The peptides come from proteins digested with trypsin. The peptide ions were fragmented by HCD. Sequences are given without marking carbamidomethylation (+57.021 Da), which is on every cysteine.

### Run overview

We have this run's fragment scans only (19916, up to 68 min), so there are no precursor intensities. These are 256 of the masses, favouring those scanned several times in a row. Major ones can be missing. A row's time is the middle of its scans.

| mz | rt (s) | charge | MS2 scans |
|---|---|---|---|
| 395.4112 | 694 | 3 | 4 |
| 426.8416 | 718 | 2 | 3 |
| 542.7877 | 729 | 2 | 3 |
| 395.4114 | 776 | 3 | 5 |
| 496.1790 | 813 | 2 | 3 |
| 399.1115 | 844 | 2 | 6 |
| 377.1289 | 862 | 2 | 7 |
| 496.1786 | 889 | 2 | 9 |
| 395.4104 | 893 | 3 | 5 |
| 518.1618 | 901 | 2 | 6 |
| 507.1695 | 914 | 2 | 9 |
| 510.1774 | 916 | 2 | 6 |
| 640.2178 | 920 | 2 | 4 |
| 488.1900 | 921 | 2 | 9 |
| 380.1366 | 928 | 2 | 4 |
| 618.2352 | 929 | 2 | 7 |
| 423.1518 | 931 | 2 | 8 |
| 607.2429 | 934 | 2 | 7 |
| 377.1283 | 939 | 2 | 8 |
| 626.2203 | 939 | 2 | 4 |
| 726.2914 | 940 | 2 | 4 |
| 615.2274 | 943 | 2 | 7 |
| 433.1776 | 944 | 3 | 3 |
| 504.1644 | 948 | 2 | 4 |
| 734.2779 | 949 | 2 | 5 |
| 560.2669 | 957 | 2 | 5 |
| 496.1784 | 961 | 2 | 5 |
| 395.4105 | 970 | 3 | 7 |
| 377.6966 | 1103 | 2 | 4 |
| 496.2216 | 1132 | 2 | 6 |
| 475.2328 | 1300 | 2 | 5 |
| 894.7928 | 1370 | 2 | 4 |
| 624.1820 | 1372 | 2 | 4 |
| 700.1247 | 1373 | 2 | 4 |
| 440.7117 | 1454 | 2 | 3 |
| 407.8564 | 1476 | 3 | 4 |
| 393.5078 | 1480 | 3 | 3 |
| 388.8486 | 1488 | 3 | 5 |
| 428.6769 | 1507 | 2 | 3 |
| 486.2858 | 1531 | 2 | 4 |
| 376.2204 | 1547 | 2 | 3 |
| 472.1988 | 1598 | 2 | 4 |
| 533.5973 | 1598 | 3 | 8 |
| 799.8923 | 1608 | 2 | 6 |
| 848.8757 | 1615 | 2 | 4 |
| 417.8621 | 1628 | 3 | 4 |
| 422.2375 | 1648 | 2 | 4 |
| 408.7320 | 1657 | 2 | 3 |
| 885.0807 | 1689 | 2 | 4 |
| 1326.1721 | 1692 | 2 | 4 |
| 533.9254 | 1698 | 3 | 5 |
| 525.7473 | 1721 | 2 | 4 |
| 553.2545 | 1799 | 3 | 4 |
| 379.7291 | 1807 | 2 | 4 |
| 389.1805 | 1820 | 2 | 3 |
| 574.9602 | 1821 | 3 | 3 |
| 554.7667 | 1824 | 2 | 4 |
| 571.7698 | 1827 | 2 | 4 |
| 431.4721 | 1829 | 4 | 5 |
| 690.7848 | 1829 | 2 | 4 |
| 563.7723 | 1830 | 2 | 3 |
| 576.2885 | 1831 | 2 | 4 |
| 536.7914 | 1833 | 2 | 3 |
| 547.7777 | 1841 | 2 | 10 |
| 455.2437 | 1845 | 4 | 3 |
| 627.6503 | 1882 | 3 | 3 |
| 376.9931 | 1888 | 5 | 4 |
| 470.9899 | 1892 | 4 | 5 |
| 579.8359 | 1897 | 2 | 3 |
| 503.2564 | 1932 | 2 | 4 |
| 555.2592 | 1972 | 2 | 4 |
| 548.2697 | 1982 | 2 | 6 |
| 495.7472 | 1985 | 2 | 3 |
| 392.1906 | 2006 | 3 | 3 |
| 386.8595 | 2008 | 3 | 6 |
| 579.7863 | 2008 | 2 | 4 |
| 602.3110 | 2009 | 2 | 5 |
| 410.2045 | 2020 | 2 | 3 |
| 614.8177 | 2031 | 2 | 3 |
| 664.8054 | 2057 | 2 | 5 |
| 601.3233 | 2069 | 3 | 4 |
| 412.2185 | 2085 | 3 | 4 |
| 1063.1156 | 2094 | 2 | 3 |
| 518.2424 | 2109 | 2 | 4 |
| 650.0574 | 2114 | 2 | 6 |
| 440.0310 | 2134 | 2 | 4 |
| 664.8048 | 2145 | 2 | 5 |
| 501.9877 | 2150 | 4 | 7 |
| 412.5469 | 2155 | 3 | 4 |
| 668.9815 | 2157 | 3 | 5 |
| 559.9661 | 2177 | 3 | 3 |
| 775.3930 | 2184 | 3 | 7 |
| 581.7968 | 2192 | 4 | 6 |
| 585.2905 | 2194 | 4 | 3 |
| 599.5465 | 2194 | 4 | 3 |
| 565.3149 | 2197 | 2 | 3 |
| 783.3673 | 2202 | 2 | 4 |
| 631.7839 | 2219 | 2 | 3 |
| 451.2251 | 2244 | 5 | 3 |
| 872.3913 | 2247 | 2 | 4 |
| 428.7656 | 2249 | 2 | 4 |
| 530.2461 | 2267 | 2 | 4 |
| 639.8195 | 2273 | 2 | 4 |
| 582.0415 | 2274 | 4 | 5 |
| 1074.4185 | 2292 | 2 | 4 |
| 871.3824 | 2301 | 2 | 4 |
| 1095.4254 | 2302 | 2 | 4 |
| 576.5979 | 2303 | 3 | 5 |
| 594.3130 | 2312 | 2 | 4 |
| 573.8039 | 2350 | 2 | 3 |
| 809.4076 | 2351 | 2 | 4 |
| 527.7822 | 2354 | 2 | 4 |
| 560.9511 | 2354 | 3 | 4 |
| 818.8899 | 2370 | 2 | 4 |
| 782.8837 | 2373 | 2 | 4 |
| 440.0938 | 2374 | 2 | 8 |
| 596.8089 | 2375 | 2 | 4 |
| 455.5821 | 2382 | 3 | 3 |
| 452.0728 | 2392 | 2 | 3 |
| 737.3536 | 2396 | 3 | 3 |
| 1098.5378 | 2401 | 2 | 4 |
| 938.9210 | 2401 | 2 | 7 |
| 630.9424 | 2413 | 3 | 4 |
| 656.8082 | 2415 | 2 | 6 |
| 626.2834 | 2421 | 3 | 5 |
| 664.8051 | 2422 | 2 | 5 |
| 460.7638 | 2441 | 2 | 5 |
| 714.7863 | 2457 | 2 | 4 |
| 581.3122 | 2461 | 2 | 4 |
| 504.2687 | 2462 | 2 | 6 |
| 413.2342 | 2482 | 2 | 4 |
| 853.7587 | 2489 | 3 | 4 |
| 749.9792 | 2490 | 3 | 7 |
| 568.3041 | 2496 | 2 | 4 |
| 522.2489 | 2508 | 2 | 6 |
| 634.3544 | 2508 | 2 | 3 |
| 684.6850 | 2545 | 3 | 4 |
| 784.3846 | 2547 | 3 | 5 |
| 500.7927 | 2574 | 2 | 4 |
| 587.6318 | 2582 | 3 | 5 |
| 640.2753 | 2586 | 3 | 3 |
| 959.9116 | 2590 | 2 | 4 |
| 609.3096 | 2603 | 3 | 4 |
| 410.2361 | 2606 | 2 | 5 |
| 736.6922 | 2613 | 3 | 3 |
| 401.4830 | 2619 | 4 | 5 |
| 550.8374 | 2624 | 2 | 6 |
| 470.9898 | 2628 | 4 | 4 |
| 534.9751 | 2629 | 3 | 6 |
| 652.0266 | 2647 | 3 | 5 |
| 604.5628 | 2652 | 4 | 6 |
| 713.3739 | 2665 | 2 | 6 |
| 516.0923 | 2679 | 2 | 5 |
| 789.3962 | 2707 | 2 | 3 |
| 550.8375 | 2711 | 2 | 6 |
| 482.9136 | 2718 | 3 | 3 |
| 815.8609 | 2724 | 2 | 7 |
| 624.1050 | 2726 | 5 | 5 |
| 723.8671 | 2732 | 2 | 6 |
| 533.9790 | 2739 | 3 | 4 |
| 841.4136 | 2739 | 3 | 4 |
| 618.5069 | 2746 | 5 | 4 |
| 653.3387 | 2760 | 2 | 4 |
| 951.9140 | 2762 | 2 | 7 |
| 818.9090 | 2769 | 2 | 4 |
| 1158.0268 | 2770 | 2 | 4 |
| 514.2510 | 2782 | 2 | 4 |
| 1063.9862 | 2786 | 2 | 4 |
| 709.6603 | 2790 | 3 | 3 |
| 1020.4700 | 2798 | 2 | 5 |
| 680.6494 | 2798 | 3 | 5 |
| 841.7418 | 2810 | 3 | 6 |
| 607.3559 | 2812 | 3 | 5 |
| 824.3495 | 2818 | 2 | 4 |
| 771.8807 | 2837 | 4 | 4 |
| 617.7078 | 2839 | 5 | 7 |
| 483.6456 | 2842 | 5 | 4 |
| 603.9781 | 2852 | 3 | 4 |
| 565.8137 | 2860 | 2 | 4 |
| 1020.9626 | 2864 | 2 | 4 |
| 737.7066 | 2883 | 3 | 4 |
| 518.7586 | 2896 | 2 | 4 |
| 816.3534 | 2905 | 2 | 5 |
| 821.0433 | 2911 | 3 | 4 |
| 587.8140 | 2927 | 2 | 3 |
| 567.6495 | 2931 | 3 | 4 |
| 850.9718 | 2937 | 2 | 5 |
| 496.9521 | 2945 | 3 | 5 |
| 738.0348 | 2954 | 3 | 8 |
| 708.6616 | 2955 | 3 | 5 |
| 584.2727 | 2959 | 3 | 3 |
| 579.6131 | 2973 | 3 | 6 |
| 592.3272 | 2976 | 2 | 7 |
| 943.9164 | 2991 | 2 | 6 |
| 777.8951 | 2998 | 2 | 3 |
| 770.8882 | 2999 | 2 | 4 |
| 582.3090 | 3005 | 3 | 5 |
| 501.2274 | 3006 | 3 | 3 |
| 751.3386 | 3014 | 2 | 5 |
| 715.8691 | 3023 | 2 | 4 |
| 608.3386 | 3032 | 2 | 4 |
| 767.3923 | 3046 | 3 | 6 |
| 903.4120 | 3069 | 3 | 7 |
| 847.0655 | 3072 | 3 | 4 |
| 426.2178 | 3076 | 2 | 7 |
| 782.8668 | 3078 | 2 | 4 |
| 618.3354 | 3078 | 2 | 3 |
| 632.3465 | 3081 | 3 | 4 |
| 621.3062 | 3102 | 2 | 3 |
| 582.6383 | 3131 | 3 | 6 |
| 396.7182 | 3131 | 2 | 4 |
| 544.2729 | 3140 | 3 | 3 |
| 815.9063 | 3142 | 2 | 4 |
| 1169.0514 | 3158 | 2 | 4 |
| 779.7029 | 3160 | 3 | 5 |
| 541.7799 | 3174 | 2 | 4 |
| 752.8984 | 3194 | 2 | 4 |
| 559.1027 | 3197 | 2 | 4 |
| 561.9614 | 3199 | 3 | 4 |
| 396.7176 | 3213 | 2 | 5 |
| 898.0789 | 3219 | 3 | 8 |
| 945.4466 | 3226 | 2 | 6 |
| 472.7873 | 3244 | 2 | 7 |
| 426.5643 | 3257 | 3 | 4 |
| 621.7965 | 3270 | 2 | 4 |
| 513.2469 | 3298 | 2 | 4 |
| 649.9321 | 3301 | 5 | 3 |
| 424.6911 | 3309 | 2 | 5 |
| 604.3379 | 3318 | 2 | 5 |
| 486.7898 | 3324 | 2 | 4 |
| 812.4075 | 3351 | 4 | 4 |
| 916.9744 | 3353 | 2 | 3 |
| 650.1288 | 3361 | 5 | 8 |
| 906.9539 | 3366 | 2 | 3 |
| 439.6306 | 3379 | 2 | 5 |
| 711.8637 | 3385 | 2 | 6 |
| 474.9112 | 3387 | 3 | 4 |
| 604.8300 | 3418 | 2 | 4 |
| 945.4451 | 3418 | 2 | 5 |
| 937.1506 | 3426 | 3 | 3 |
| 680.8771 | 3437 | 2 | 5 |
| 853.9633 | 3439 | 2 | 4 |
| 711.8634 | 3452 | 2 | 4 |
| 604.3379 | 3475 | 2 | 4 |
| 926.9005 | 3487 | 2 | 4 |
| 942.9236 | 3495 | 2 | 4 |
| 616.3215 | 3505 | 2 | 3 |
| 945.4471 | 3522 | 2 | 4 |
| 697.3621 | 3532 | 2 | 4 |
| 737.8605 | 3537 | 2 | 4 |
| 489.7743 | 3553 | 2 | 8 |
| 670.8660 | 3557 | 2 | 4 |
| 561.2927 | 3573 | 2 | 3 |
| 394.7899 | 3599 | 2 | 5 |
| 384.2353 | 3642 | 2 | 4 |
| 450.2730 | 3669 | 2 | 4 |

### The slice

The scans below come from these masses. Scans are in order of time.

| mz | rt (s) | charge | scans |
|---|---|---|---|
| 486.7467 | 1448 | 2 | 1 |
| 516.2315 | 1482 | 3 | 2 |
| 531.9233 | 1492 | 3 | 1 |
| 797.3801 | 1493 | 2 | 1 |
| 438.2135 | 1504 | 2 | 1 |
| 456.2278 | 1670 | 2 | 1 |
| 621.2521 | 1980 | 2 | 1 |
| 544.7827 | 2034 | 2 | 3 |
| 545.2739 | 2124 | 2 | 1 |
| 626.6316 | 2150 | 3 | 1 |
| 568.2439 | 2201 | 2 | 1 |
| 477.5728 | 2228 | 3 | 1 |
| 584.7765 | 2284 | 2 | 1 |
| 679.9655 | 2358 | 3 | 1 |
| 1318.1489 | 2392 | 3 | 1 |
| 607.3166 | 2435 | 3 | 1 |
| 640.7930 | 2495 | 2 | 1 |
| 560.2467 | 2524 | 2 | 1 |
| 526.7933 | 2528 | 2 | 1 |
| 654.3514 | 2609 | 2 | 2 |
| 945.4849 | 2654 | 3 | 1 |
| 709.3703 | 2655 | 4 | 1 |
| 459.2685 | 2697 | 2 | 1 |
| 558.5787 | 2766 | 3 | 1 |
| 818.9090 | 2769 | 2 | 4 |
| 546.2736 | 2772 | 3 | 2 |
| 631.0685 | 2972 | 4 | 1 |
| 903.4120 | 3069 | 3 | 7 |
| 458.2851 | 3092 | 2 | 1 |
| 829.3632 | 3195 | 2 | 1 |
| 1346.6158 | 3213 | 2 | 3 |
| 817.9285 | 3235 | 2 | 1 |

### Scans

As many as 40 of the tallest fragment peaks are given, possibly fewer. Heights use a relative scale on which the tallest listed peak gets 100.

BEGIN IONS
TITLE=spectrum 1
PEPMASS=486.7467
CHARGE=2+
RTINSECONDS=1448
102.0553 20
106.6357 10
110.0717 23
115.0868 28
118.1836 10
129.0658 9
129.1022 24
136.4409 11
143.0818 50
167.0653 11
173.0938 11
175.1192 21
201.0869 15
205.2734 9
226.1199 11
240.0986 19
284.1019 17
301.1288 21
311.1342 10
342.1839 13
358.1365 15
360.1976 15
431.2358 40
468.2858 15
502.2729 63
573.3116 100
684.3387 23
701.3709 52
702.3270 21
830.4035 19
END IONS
Candidate: AAEQAAANAR
Confidence: 99%
What each peak is:
* 102.06 = imm. E
* 115.09 = a2
* 143.08 = b2
* 173.09 = int(AE-CO)
* 175.12 = y1
* 201.09 = int(AE)
* 360.20 = y3
* 431.24 = y4
* 502.27 = y5
* 573.31 = y6
* 684.34 = y7-NH3
* 701.37 = y7
* 830.40 = y8

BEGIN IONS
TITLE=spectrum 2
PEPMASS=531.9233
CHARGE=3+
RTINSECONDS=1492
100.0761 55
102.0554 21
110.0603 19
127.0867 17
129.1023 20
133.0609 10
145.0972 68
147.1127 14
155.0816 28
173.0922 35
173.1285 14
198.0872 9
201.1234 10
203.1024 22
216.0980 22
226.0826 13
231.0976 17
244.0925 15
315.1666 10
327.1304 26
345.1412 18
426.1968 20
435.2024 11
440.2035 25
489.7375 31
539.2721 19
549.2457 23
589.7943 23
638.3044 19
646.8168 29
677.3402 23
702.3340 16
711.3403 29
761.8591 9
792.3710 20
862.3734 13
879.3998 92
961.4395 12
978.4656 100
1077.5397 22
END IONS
Candidate: ATENTVVSDKNCQK
Confidence: 99%
What each peak is:
* 102.06 = imm. E
* 129.10 = y1-H2O
* 145.10 = a2
* 147.11 = y1
* 155.08 = b2-H2O
* 173.09 = b2
* 173.13 = int(TV-CO)
* 198.09 = int(NT-H2O)
* 201.12 = int(TV)
* 203.10 = int(TE-CO)
* 216.10 = int(NT)
* 226.08 = int(EN-H2O)
* 231.10 = int(TE)
* 244.09 = int(EN)
* 315.17 = int(NTV)
* 327.13 = int(TEN-H2O)
* 345.14 = int(TEN)
* 435.20 = y3
* 440.20 = y7++
* 489.74 = y8++
* 539.27 = y9++
* 549.25 = y4
* 589.79 = y10++
* 638.30 = y11-NH3++
* 646.82 = y11++
* 677.34 = y5
* 702.33 = y12-H2O++
* 711.34 = y12++
* 761.86 = y13++
* 792.37 = y6
* 862.37 = y7-NH3
* 879.40 = y7
* 961.44 = y8-NH3
* 978.47 = y8
* 1077.54 = y9

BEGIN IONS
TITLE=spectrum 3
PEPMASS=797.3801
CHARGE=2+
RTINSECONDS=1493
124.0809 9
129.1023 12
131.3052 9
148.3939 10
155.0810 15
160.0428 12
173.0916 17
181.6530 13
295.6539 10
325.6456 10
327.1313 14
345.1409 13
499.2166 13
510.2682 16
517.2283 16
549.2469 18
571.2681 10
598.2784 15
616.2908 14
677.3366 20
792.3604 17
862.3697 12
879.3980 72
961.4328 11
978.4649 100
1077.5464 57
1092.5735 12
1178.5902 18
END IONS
Same neutral mass as scan 2, at another charge and at about the same time. The peaks in common include scan 2's b2, y4, y5, y6, y7, y8 and y9.
Candidate: ATENTVVSDKNCQK
Confidence: 99%
What each peak is:
* 129.10 = y1-H2O
* 155.08 = b2-H2O
* 173.09 = b2
* 327.13 = int(TEN-H2O)
* 345.14 = int(TEN)
* 499.22 = b5-H2O
* 517.23 = b5
* 549.25 = y4
* 571.27 = b11-H2O++
* 598.28 = b6-H2O
* 616.29 = b6
* 677.34 = y5
* 792.36 = y6
* 862.37 = y7-NH3
* 879.40 = y7
* 961.43 = y8-NH3
* 978.46 = y8
* 1077.55 = y9
* 1178.59 = y10

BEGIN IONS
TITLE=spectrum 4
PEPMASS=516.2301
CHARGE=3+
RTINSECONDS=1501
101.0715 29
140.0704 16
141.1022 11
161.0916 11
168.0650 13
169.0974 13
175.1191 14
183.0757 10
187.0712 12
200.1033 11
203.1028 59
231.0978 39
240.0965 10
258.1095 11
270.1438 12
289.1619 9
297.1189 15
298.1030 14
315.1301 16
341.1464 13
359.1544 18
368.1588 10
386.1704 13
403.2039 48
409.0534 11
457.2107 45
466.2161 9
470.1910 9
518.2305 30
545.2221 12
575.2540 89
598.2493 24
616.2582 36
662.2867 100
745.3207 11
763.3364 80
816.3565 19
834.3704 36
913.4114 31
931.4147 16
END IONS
Candidate: TEQADAPATSGDNNR
Confidence: 99%
What each peak is:
* 101.07 = imm. Q
* 141.10 = int(AP-CO)
* 169.10 = int(AP)
* 175.12 = y1
* 187.07 = int(AD)
* 200.10 = int(QA)
* 203.10 = a2
* 231.10 = b2
* 240.10 = int(EQ-H2O)
* 258.11 = int(EQ)
* 270.14 = int(PAT)
* 289.16 = y2
* 315.13 = int(QAD)
* 341.15 = b3-H2O
* 359.15 = b3
* 386.17 = int(QADA)
* 403.20 = y3
* 457.21 = y9-H2O++
* 466.22 = y9++
* 518.23 = y4
* 545.22 = b5
* 575.25 = y5
* 598.25 = b6-H2O
* 616.26 = b6
* 662.29 = y6
* 745.32 = y7-H2O
* 763.34 = y7
* 816.36 = y8-H2O
* 834.37 = y8
* 913.41 = y9-H2O
* 931.41 = y9

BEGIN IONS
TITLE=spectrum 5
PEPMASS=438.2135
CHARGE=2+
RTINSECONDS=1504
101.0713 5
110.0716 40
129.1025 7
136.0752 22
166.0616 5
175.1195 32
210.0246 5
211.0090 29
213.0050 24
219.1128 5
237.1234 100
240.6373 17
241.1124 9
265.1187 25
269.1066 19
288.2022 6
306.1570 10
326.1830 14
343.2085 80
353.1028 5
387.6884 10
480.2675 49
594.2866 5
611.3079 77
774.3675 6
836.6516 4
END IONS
Candidate: TYMHPAR
Confidence: 99%
What each peak is:
* 110.07 = imm. H
* 136.08 = imm. Y
* 175.12 = y1
* 237.12 = a2
* 240.64 = y4++
* 241.11 = int(MH-CO)
* 265.12 = b2
* 269.11 = int(MH)
* 306.16 = y5++
* 326.18 = y3-NH3
* 343.21 = y3
* 387.69 = y6++
* 480.27 = y4
* 594.29 = y5-NH3
* 611.31 = y5
* 774.37 = y6

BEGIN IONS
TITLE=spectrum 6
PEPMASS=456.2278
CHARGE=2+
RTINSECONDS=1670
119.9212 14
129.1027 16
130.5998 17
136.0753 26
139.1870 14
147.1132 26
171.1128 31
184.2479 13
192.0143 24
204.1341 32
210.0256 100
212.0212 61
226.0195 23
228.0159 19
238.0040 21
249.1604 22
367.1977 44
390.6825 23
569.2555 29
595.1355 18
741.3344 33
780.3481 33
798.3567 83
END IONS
Candidate: IGTASDYGK
Confidence: 99%
What each peak is:
* 129.10 = y1-H2O
* 136.08 = imm. Y
* 147.11 = y1
* 171.11 = b2
* 204.13 = y2
* 367.20 = y3
* 390.68 = y8-H2O++
* 569.26 = y5
* 741.33 = y7
* 780.35 = y8-H2O
* 798.36 = y8

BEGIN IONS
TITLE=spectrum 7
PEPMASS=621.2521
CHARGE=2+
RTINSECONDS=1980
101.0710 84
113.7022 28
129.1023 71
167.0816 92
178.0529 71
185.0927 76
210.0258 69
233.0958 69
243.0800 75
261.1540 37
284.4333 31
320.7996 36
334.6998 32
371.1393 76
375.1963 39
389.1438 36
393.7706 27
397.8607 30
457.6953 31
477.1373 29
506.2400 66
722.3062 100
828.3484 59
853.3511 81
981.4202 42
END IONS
Candidate: EMQMTDMNNK
Confidence: 99%
What each peak is:
* 101.07 = imm. Q
* 129.10 = y1-H2O
* 233.10 = a2
* 243.08 = b2-H2O
* 261.15 = y2
* 371.14 = b3-H2O
* 375.20 = y3
* 389.14 = b3
* 506.24 = y4
* 722.31 = y6
* 853.35 = y7
* 981.42 = y8

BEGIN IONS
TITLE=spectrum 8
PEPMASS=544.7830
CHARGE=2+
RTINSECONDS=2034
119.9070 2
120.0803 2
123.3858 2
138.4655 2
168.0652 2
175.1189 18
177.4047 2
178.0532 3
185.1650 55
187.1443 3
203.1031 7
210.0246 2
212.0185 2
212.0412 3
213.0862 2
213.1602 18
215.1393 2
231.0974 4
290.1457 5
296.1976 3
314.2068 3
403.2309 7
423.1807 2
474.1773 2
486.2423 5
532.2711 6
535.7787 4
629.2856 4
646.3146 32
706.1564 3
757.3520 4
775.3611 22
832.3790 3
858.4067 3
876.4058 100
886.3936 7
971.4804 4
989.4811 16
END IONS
Candidate: VLTENEIDR
Confidence: 99%
What each peak is:
* 175.12 = y1
* 185.17 = a2
* 187.14 = int(LT-CO)
* 203.10 = int(TE-CO)
* 213.09 = int(TE-H2O)
* 213.16 = b2
* 215.14 = int(LT)
* 231.10 = int(TE)
* 290.15 = y2
* 296.20 = b3-H2O
* 314.21 = b3
* 403.23 = y3
* 486.24 = y8-H2O++
* 532.27 = y4
* 535.78 = precursor-H2O++
* 629.29 = y5-NH3
* 646.31 = y5
* 757.35 = y6-H2O
* 775.36 = y6
* 876.41 = y7
* 971.48 = y8-H2O
* 989.48 = y8

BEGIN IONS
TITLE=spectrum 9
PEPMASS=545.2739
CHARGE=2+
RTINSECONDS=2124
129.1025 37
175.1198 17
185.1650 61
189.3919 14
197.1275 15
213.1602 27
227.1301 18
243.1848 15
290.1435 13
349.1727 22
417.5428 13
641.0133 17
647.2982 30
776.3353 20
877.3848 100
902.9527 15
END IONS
Compared with scan 8, this peptide measures about 0.98 Da heavier. Shared peaks include that scan's b2, y1 and y2. Shifted by that mass: scan 8's y5 to 647.30, y6 to 776.34, y7 to 877.38.
Candidate: VLTEN[+0.9840]EIDR
Confidence: 95%
What each peak is:
* 175.12 = y1
* 185.17 = a2
* 213.16 = b2
* 290.14 = y2
* 647.30 = y5
* 776.34 = y6
* 877.38 = y7

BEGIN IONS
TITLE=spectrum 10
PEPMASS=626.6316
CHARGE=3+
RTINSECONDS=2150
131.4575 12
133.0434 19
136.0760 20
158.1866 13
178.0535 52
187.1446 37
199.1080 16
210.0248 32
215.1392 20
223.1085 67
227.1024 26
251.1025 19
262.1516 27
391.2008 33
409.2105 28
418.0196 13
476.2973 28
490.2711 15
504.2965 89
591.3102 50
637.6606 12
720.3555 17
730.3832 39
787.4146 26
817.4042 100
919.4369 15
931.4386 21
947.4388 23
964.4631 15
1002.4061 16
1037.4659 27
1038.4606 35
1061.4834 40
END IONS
Candidate: RYALPEGCNPETVESR
Confidence: 99%
What each peak is:
* 133.04 = imm. C(cam)
* 136.08 = imm. Y
* 199.11 = int(PE-CO)
* 227.10 = int(PE)
* 262.15 = y2
* 391.20 = y3
* 409.21 = y7++
* 476.30 = a4
* 490.27 = y4
* 504.30 = b4
* 591.31 = y5
* 720.36 = y6
* 730.38 = b6
* 787.41 = b7
* 817.40 = y7
* 931.44 = y8
* 947.44 = b8
* 1061.48 = b9

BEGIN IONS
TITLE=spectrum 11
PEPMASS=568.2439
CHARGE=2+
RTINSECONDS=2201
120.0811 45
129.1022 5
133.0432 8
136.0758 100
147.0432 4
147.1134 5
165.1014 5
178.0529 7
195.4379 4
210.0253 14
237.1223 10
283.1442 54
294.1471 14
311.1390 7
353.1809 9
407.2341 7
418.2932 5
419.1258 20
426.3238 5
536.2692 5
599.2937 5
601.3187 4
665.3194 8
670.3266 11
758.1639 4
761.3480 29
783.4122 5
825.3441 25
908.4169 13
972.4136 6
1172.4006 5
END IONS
Candidate: YFCEEIM[+15.9949]K
Confidence: 99%
What each peak is:
* 120.08 = imm. F
* 129.10 = y1-H2O
* 133.04 = imm. C(cam)
* 136.08 = imm. Y
* 147.11 = y1
* 283.14 = a2
* 294.15 = y2
* 311.14 = b2
* 407.23 = y3
* 419.13 = int(CEE)
* 536.27 = y4
* 601.32 = y5-CH4SO
* 665.32 = y5
* 761.35 = y6-CH4SO
* 825.34 = y6
* 908.42 = y7-CH4SO
* 972.41 = y7

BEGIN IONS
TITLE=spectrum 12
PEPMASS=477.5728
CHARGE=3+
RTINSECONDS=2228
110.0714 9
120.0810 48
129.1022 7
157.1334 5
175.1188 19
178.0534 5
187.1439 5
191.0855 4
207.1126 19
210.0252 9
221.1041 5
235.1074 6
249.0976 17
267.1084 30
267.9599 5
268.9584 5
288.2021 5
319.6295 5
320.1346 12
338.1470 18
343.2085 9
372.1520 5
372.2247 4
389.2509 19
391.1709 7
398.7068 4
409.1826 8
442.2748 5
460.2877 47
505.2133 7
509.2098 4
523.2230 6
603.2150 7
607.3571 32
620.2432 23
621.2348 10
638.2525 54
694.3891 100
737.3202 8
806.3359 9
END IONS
Candidate: EHAANDVSFATIR
Confidence: 99%
What each peak is:
* 110.07 = imm. H
* 120.08 = imm. F
* 175.12 = y1
* 207.11 = int(SF-CO)
* 235.11 = int(SF)
* 249.10 = b2-H2O
* 267.11 = b2
* 288.20 = y2
* 319.63 = b6++
* 320.13 = b3-H2O
* 338.15 = b3
* 372.15 = int(AAND)
* 372.22 = y3-NH3
* 389.25 = y3
* 391.17 = b4-H2O
* 409.18 = b4
* 442.27 = y4-H2O
* 460.29 = y4
* 505.21 = b5-H2O
* 523.22 = b5
* 607.36 = y5
* 620.24 = b6-H2O
* 638.25 = b6
* 694.39 = y6
* 737.32 = b7
* 806.34 = b8-H2O

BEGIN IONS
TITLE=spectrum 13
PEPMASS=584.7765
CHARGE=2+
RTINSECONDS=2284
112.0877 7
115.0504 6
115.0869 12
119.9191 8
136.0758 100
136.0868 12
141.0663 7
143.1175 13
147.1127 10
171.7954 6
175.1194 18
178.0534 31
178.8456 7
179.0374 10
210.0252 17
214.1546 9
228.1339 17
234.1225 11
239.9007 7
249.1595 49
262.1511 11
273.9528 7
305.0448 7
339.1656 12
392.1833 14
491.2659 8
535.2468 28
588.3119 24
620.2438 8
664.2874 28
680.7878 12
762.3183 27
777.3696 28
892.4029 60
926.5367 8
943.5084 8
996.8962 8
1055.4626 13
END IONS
Candidate: LYDLESGESR
Confidence: 99%
What each peak is:
* 112.09 = imm. R-NH3
* 136.08 = imm. Y
* 175.12 = y1
* 249.16 = a2
* 262.15 = y2
* 392.18 = b3
* 535.25 = y5
* 664.29 = y6
* 777.37 = y7
* 892.40 = y8
* 1055.46 = y9

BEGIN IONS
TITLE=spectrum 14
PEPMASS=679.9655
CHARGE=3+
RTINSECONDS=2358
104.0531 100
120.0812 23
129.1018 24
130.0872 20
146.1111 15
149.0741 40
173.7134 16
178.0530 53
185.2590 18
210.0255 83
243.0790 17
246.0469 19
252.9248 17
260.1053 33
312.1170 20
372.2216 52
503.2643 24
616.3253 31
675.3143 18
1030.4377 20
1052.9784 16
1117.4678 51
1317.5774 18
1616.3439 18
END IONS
Candidate: MQEANFTVSSMHGDMPQK
Confidence: 90%
What each peak is:
* 104.05 = imm. M
* 120.08 = imm. F
* 129.10 = y1-H2O
* 130.09 = y1-NH3
* 243.08 = b2-NH3
* 260.11 = b2
* 372.22 = y3
* 503.26 = y4
* 675.31 = y6
* 1030.44 = y9
* 1117.47 = y10
* 1317.58 = y12

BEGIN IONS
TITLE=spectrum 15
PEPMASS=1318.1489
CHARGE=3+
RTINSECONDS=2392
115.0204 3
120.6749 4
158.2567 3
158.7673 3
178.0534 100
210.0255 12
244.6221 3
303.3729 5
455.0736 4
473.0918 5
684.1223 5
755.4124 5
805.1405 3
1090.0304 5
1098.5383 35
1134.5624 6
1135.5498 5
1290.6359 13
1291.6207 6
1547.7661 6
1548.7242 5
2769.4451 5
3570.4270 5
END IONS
Candidate: no confident match

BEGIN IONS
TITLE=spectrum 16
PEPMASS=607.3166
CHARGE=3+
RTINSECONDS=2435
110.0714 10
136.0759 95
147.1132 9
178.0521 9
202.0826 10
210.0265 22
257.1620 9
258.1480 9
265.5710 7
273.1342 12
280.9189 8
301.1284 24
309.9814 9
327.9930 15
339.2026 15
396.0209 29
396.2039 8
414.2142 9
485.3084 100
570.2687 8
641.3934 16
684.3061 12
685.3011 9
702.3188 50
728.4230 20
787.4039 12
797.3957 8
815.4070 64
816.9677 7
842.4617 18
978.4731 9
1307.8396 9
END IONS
Candidate: HYLSSNLYNSGVPLQK
Confidence: 99%
What each peak is:
* 110.07 = imm. H
* 136.08 = imm. Y
* 147.11 = y1
* 202.08 = int(SN)
* 257.16 = y2-H2O
* 258.15 = y2-NH3
* 273.13 = a2
* 301.13 = b2
* 339.20 = int(PLQ)
* 396.20 = b3-H2O
* 414.21 = b3
* 485.31 = y4
* 570.27 = b5-H2O
* 641.39 = y6
* 684.31 = b6-H2O
* 685.30 = b6-NH3
* 702.32 = b6
* 728.42 = y7
* 787.40 = a7
* 797.40 = b7-H2O
* 815.41 = b7
* 842.46 = y8
* 978.47 = b8

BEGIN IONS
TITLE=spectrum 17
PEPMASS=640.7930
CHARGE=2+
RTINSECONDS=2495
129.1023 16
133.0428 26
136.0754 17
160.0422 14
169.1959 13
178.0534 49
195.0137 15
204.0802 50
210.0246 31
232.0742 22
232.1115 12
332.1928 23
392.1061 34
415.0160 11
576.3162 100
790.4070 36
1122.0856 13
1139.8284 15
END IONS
Candidate: CACVDVPFGGAK
Confidence: 90%
What each peak is:
* 129.10 = y1-H2O
* 133.04 = a1
* 204.08 = a2
* 232.07 = b2
* 332.19 = y4
* 392.11 = b3
* 576.32 = y6
* 790.41 = y8

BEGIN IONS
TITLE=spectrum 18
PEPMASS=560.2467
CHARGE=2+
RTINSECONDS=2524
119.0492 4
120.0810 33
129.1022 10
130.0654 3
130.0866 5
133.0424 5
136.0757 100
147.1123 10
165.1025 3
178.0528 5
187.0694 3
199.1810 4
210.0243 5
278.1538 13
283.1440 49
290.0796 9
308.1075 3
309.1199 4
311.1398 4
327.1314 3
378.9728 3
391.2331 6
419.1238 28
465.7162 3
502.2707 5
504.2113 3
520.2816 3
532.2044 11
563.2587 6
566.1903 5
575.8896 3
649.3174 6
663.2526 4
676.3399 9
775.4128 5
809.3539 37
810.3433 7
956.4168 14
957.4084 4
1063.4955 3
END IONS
Compared with scan 11, this peptide measures about 15.99 Da lighter. Recurring here: that scan's b2 and y1. Shifted by that mass: scan 11's y2 to 278.15, y3 to 391.23, y4 to 520.28, y5 to 649.32, y6 to 809.35.
Candidate: YFCEEIMK
Confidence: 99%
What each peak is:
* 120.08 = imm. F
* 129.10 = y1-H2O
* 130.09 = y1-NH3
* 133.04 = imm. C(cam)
* 136.08 = imm. Y
* 147.11 = y1
* 278.15 = y2
* 283.14 = a2
* 290.08 = int(CE)
* 308.11 = int(FC)
* 311.14 = b2
* 391.23 = y3
* 419.12 = int(CEE)
* 502.27 = y4-H2O
* 520.28 = y4
* 532.20 = int(CEEI)
* 566.19 = int(FCEE)
* 649.32 = y5
* 809.35 = y6
* 956.42 = y7

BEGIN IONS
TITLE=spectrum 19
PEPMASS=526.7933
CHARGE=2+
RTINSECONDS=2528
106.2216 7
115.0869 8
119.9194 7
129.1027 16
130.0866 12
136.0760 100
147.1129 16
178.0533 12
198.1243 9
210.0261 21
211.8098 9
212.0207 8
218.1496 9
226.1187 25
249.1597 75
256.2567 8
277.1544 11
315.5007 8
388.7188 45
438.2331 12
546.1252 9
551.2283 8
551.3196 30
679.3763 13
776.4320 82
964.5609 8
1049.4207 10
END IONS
Candidate: YLPQLGYAK
Confidence: 99%
What each peak is:
* 129.10 = y1-H2O
* 130.09 = y1-NH3
* 136.08 = imm. Y
* 147.11 = y1
* 198.12 = int(PQ-CO)
* 218.15 = y2
* 226.12 = int(PQ)
* 249.16 = a2
* 277.15 = b2
* 388.72 = y7++
* 438.23 = y4
* 551.32 = y5
* 679.38 = y6
* 776.43 = y7

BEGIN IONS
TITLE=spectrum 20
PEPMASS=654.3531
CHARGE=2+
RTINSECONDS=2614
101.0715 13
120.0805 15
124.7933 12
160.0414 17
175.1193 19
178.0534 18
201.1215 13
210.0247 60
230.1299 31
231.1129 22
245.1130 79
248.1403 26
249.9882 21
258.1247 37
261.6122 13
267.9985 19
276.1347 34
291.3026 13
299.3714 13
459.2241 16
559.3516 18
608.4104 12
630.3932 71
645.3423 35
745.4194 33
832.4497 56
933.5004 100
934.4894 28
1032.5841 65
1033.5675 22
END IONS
Candidate: QFVTSDAGTIIR
Confidence: 99%
What each peak is:
* 101.07 = a1
* 120.08 = imm. F
* 175.12 = y1
* 201.12 = int(VT)
* 248.14 = a2
* 258.12 = b2-H2O
* 276.13 = b2
* 459.22 = b4-NH3
* 559.35 = y5
* 630.39 = y6
* 645.34 = precursor-H2O++
* 745.42 = y7
* 832.45 = y8
* 933.50 = y9

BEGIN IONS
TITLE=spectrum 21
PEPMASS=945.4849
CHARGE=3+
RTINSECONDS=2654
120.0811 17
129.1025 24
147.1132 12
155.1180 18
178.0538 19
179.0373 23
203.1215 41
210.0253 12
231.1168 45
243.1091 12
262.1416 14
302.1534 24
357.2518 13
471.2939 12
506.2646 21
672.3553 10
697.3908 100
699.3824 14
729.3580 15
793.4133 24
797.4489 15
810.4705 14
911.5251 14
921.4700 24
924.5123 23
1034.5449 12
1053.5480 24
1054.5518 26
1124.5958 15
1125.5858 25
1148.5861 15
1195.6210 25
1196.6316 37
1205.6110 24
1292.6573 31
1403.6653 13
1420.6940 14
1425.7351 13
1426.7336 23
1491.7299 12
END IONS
Candidate: KILENAQRFN[+0.9840]QAQSGNIQSTVMLDK
Confidence: 45%
Not ruled out: KILEN[+0.9840]AQRFNQAQSGNIQSTVMLDK (20%); KILENAQRFNQ[+0.9840]AQSGNIQSTVMLDK (15%); KILENAQ[+0.9840]RFNQAQSGNIQSTVMLDK (5%)
What each peak is (top candidate):
* 120.08 = imm. F
* 129.10 = y1-H2O
* 147.11 = y1
* 262.14 = y2
* 506.26 = y4
* 672.36 = b11++
* 793.41 = y7
* 797.45 = b7
* 921.47 = y8
* 1034.54 = y9
* 1148.59 = y10
* 1205.61 = y11
* 1292.66 = y12
* 1403.67 = y13-NH3
* 1420.69 = y13
* 1491.73 = y14

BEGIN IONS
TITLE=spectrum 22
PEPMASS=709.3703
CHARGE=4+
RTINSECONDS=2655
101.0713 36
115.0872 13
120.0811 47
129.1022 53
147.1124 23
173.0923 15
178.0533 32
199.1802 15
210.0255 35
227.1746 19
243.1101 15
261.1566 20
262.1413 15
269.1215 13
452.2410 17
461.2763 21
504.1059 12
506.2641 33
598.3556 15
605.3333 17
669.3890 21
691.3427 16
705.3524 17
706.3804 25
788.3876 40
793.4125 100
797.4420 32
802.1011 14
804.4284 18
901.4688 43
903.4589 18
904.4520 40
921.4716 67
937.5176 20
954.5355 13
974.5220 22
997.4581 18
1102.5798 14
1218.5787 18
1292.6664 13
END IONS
Candidate: KILENAQRFNQAQSGNIQSTVMLDK picked at isotope +1
Confidence: 75%
Not ruled out: KILENAQRFN[+0.9840]QAQSGNIQSTVMLDK (5%)
Either deamidation, or the instrument picked a heavier isotope.
What each peak is (top candidate):
* 101.07 = imm. Q
* 120.08 = imm. F
* 129.10 = y1-H2O
* 147.11 = y1
* 199.18 = int(IL-CO)
* 227.17 = int(IL)
* 243.11 = int(NQ)
* 262.14 = y2
* 506.26 = y4
* 598.36 = b5
* 605.33 = y5
* 669.39 = b6
* 706.38 = y6
* 793.41 = y7
* 903.46 = y8-H2O
* 904.45 = y8-NH3
* 921.47 = y8

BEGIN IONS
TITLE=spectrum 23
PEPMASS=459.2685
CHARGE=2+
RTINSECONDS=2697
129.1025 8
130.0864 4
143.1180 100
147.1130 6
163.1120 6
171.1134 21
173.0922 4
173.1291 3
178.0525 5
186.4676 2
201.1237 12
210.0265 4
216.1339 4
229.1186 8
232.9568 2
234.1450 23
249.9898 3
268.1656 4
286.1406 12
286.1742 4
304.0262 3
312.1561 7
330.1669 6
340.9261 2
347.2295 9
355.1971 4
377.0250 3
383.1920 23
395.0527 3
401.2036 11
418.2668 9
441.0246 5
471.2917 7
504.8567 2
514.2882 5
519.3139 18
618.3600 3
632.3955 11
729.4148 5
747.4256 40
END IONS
Candidate: GLDLTAISK
Confidence: 99%
What each peak is:
* 129.10 = y1-H2O
* 130.09 = y1-NH3
* 143.12 = a2
* 147.11 = y1
* 171.11 = b2
* 173.09 = int(TA)
* 201.12 = y4-NH3++
* 216.13 = y2-H2O
* 229.12 = int(LD)
* 234.15 = y2
* 268.17 = int(LTA-H2O)
* 286.14 = b3
* 286.17 = int(LTA)
* 312.16 = int(DLT-H2O)
* 330.17 = int(DLT)
* 347.23 = y3
* 401.20 = int(DLTA)
* 418.27 = y4
* 519.31 = y5
* 632.40 = y6
* 729.41 = y7-H2O
* 747.43 = y7

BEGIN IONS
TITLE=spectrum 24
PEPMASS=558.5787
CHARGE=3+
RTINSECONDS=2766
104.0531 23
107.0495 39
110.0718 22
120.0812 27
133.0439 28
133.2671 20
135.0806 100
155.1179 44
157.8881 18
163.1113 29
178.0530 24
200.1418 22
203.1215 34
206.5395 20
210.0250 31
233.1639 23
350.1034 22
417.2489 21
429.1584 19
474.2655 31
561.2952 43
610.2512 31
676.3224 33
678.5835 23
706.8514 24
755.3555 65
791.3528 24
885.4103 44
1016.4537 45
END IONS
Candidate: LFSM[+15.9949]DLCDDSGEIR
Confidence: 90%
What each peak is:
* 104.05 = imm. M
* 120.08 = imm. F
* 133.04 = imm. C(cam)
* 233.16 = a2
* 417.25 = y3
* 474.27 = y4
* 561.30 = y5
* 610.25 = b5
* 676.32 = y6
* 791.35 = y7

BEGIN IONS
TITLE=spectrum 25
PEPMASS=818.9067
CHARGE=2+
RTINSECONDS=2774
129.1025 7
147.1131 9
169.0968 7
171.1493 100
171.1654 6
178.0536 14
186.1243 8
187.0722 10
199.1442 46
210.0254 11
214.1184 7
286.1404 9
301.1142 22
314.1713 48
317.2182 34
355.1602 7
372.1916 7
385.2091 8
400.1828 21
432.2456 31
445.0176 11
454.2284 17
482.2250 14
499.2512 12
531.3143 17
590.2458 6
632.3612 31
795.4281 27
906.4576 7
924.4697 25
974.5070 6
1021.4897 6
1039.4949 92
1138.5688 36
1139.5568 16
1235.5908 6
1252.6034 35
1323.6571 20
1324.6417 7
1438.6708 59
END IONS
Candidate: VVDANVDEYTVDGLK
Confidence: 99%
What each peak is:
* 129.10 = y1-H2O
* 147.11 = y1
* 171.15 = a2
* 186.12 = int(NV-CO)
* 187.07 = int(DA)
* 199.14 = b2
* 214.12 = int(NV)
* 286.14 = int(VDA)
* 301.11 = int(DAN)
* 314.17 = b3
* 317.22 = y3
* 385.21 = b4
* 400.18 = int(VDAN)
* 432.25 = y4
* 454.23 = y8-NH3++
* 482.23 = b5-NH3
* 499.25 = b5
* 531.31 = y5
* 632.36 = y6
* 795.43 = y7
* 906.46 = y8-H2O
* 924.47 = y8
* 1021.49 = y9-H2O
* 1039.49 = y9
* 1138.57 = y10
* 1235.59 = y11-NH3
* 1252.60 = y11
* 1438.67 = y13

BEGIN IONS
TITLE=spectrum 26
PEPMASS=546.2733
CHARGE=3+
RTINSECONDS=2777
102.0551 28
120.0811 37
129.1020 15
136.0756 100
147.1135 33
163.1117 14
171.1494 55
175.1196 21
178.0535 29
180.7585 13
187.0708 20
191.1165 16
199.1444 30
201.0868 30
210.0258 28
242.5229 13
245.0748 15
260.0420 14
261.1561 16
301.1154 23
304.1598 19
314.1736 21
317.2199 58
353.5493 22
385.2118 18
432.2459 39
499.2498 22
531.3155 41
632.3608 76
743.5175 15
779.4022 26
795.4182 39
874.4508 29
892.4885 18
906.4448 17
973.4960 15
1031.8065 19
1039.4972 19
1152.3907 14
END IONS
The same neutral mass as scan 25, in a different charge state and at about the same time. The peaks in common include scan 25's b5, y1, y3, y4, y5, y6, y7 and y9.
Candidate: VVDANVDEYTVDGLK
Confidence: 99%
What each peak is:
* 102.06 = imm. E
* 129.10 = y1-H2O
* 136.08 = imm. Y
* 147.11 = y1
* 171.15 = a2
* 187.07 = int(DA)
* 199.14 = b2
* 301.12 = int(DAN)
* 314.17 = b3
* 317.22 = y3
* 385.21 = b4
* 432.25 = y4
* 499.25 = b5
* 531.32 = y5
* 632.36 = y6
* 795.42 = y7
* 1039.50 = y9

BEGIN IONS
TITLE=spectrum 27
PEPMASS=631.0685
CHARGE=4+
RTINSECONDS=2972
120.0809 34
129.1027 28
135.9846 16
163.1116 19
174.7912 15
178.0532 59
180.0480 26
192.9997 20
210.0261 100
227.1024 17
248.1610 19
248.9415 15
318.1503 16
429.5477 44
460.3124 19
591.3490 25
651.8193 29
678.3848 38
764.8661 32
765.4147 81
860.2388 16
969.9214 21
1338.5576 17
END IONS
Candidate: VSYKGEDKTFFPEEVSSMVLTK
Confidence: 90%
What each peak is:
* 120.08 = imm. F
* 129.10 = y1-H2O
* 248.16 = y2
* 460.31 = y4
* 591.35 = y5
* 651.82 = b11++
* 678.38 = y6
* 764.87 = b13++
* 765.41 = y7

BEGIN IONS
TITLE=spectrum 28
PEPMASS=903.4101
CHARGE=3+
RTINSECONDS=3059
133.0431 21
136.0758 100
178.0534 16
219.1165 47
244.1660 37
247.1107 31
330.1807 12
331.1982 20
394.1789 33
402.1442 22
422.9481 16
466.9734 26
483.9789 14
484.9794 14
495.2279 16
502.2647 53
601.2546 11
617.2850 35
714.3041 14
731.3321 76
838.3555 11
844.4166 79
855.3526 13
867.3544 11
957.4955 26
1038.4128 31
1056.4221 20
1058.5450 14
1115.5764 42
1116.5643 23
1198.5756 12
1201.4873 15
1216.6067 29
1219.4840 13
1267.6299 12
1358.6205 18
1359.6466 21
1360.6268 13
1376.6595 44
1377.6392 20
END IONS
Candidate: M[+15.9949]VFTSSADGGSYICTGTLLNN[+0.9840]GNSPK
Confidence: 98%
What each peak is:
* 133.04 = imm. C(cam)
* 136.08 = imm. Y
* 219.12 = a2
* 244.17 = y2
* 247.11 = b2
* 330.18 = b3-CH4SO
* 331.20 = y3
* 394.18 = b3
* 495.23 = b4
* 502.26 = y5
* 617.29 = y6
* 714.30 = y7-NH3
* 731.33 = y7
* 844.42 = y8
* 855.35 = b8
* 957.50 = y9
* 1038.41 = b11-H2O
* 1056.42 = b11
* 1058.55 = y10
* 1115.58 = y11
* 1201.49 = b12-H2O
* 1216.61 = y12
* 1219.48 = b12
* 1358.62 = y13-H2O
* 1376.66 = y13

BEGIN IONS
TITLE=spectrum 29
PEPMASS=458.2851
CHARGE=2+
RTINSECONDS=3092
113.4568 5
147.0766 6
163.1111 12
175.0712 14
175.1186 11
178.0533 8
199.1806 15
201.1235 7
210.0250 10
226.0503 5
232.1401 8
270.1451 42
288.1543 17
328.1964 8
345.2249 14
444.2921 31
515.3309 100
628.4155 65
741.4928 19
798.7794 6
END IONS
Candidate: SSLLAVLGR
Confidence: 99%
What each peak is:
* 147.08 = a2
* 175.07 = b2
* 175.12 = y1
* 201.12 = int(SL)
* 232.14 = y2
* 270.15 = b3-H2O
* 288.15 = b3
* 328.20 = y3-NH3
* 345.22 = y3
* 444.29 = y4
* 515.33 = y5
* 628.42 = y6
* 741.49 = y7

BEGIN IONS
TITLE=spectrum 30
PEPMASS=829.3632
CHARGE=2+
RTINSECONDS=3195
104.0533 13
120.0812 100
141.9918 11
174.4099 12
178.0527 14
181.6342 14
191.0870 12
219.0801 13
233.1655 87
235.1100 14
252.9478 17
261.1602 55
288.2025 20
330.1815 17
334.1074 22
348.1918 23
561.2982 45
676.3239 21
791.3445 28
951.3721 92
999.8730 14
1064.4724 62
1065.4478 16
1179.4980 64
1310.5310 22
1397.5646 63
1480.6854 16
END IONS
Compared with scan 24, this peptide measures about 16.00 Da lighter. The peaks in common include that scan's y5, y6 and y7.
Candidate: LFSMDLCDDSGEIR
Confidence: 99%
What each peak is:
* 104.05 = imm. M
* 120.08 = imm. F
* 219.08 = int(SM)
* 233.17 = a2
* 261.16 = b2
* 288.20 = y2
* 330.18 = b3-H2O
* 334.11 = int(SMD)
* 348.19 = b3
* 561.30 = y5
* 676.32 = y6
* 791.34 = y7
* 951.37 = y8
* 1064.47 = y9
* 1179.50 = y10
* 1310.53 = y11
* 1397.56 = y12

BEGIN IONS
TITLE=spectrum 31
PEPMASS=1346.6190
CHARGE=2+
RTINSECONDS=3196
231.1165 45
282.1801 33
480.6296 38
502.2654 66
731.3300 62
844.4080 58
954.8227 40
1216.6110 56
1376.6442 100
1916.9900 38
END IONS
Relative to scan 28, the neutral mass is about 15.99 Da lighter. Recurring here: that scan's y5, y7, y8, y12 and y13.
Candidate: MVFTSSADGGSYICTGTLLNN[+0.9840]GNSPK
Confidence: 55%
What each peak is:
* 231.12 = b2
* 502.27 = y5
* 731.33 = y7
* 844.41 = y8
* 1216.61 = y12
* 1376.64 = y13

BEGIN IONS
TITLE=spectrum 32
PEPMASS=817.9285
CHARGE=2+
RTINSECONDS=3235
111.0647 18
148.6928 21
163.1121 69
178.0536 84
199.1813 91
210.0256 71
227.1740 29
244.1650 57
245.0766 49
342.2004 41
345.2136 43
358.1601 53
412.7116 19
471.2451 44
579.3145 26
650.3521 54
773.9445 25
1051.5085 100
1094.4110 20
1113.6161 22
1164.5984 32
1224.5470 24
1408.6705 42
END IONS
Candidate: LIDEICQIAAYTPK
Confidence: 99%
What each peak is:
* 199.18 = a2
* 227.17 = b2
* 244.17 = y2
* 245.08 = int(DE)
* 342.20 = b3
* 345.21 = y3
* 358.16 = int(IDE)
* 471.25 = b4
* 579.31 = y5
* 650.35 = y6
* 1051.51 = y9
* 1164.60 = y10
* 1408.67 = y12

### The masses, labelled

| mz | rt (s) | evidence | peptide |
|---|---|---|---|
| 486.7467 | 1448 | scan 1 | AAEQAAANAR |
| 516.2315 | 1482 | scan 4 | TEQADAPATSGDNNR |
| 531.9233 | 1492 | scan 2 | ATENTVVSDKNCQK |
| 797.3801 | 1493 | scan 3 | ATENTVVSDKNCQK |
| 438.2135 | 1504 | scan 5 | TYMHPAR |
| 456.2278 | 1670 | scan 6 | IGTASDYGK |
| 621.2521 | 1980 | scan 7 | EMQMTDMNNK |
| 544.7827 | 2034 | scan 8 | VLTENEIDR |
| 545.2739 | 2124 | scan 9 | VLTEN[+0.9840]EIDR |
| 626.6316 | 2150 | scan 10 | RYALPEGCNPETVESR |
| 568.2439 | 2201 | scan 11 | YFCEEIM[+15.9949]K |
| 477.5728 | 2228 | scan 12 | EHAANDVSFATIR |
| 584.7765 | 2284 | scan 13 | LYDLESGESR |
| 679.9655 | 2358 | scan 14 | MQEANFTVSSMHGDMPQK |
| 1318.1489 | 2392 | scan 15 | unlabelled |
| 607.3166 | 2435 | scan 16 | HYLSSNLYNSGVPLQK |
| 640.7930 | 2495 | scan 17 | CACVDVPFGGAK |
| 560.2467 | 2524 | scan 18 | YFCEEIMK |
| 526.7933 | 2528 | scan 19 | YLPQLGYAK |
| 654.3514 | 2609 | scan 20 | QFVTSDAGTIIR |
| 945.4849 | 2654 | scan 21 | KILENAQRFN[+0.9840]QAQSGNIQSTVMLDK (uncertain) |
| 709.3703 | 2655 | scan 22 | KILENAQRFNQAQSGNIQSTVMLDK picked at isotope +1 (uncertain) |
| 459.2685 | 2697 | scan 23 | GLDLTAISK |
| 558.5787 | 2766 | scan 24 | LFSM[+15.9949]DLCDDSGEIR |
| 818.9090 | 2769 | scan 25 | VVDANVDEYTVDGLK |
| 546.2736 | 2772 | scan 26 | VVDANVDEYTVDGLK |
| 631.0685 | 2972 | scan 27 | VSYKGEDKTFFPEEVSSMVLTK |
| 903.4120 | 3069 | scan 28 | M[+15.9949]VFTSSADGGSYICTGTLLNN[+0.9840]GNSPK |
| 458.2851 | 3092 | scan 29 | SSLLAVLGR |
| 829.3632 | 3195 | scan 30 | LFSMDLCDDSGEIR |
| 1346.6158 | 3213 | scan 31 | MVFTSSADGGSYICTGTLLNN[+0.9840]GNSPK (uncertain) |
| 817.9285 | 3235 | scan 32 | LIDEICQIAAYTPK |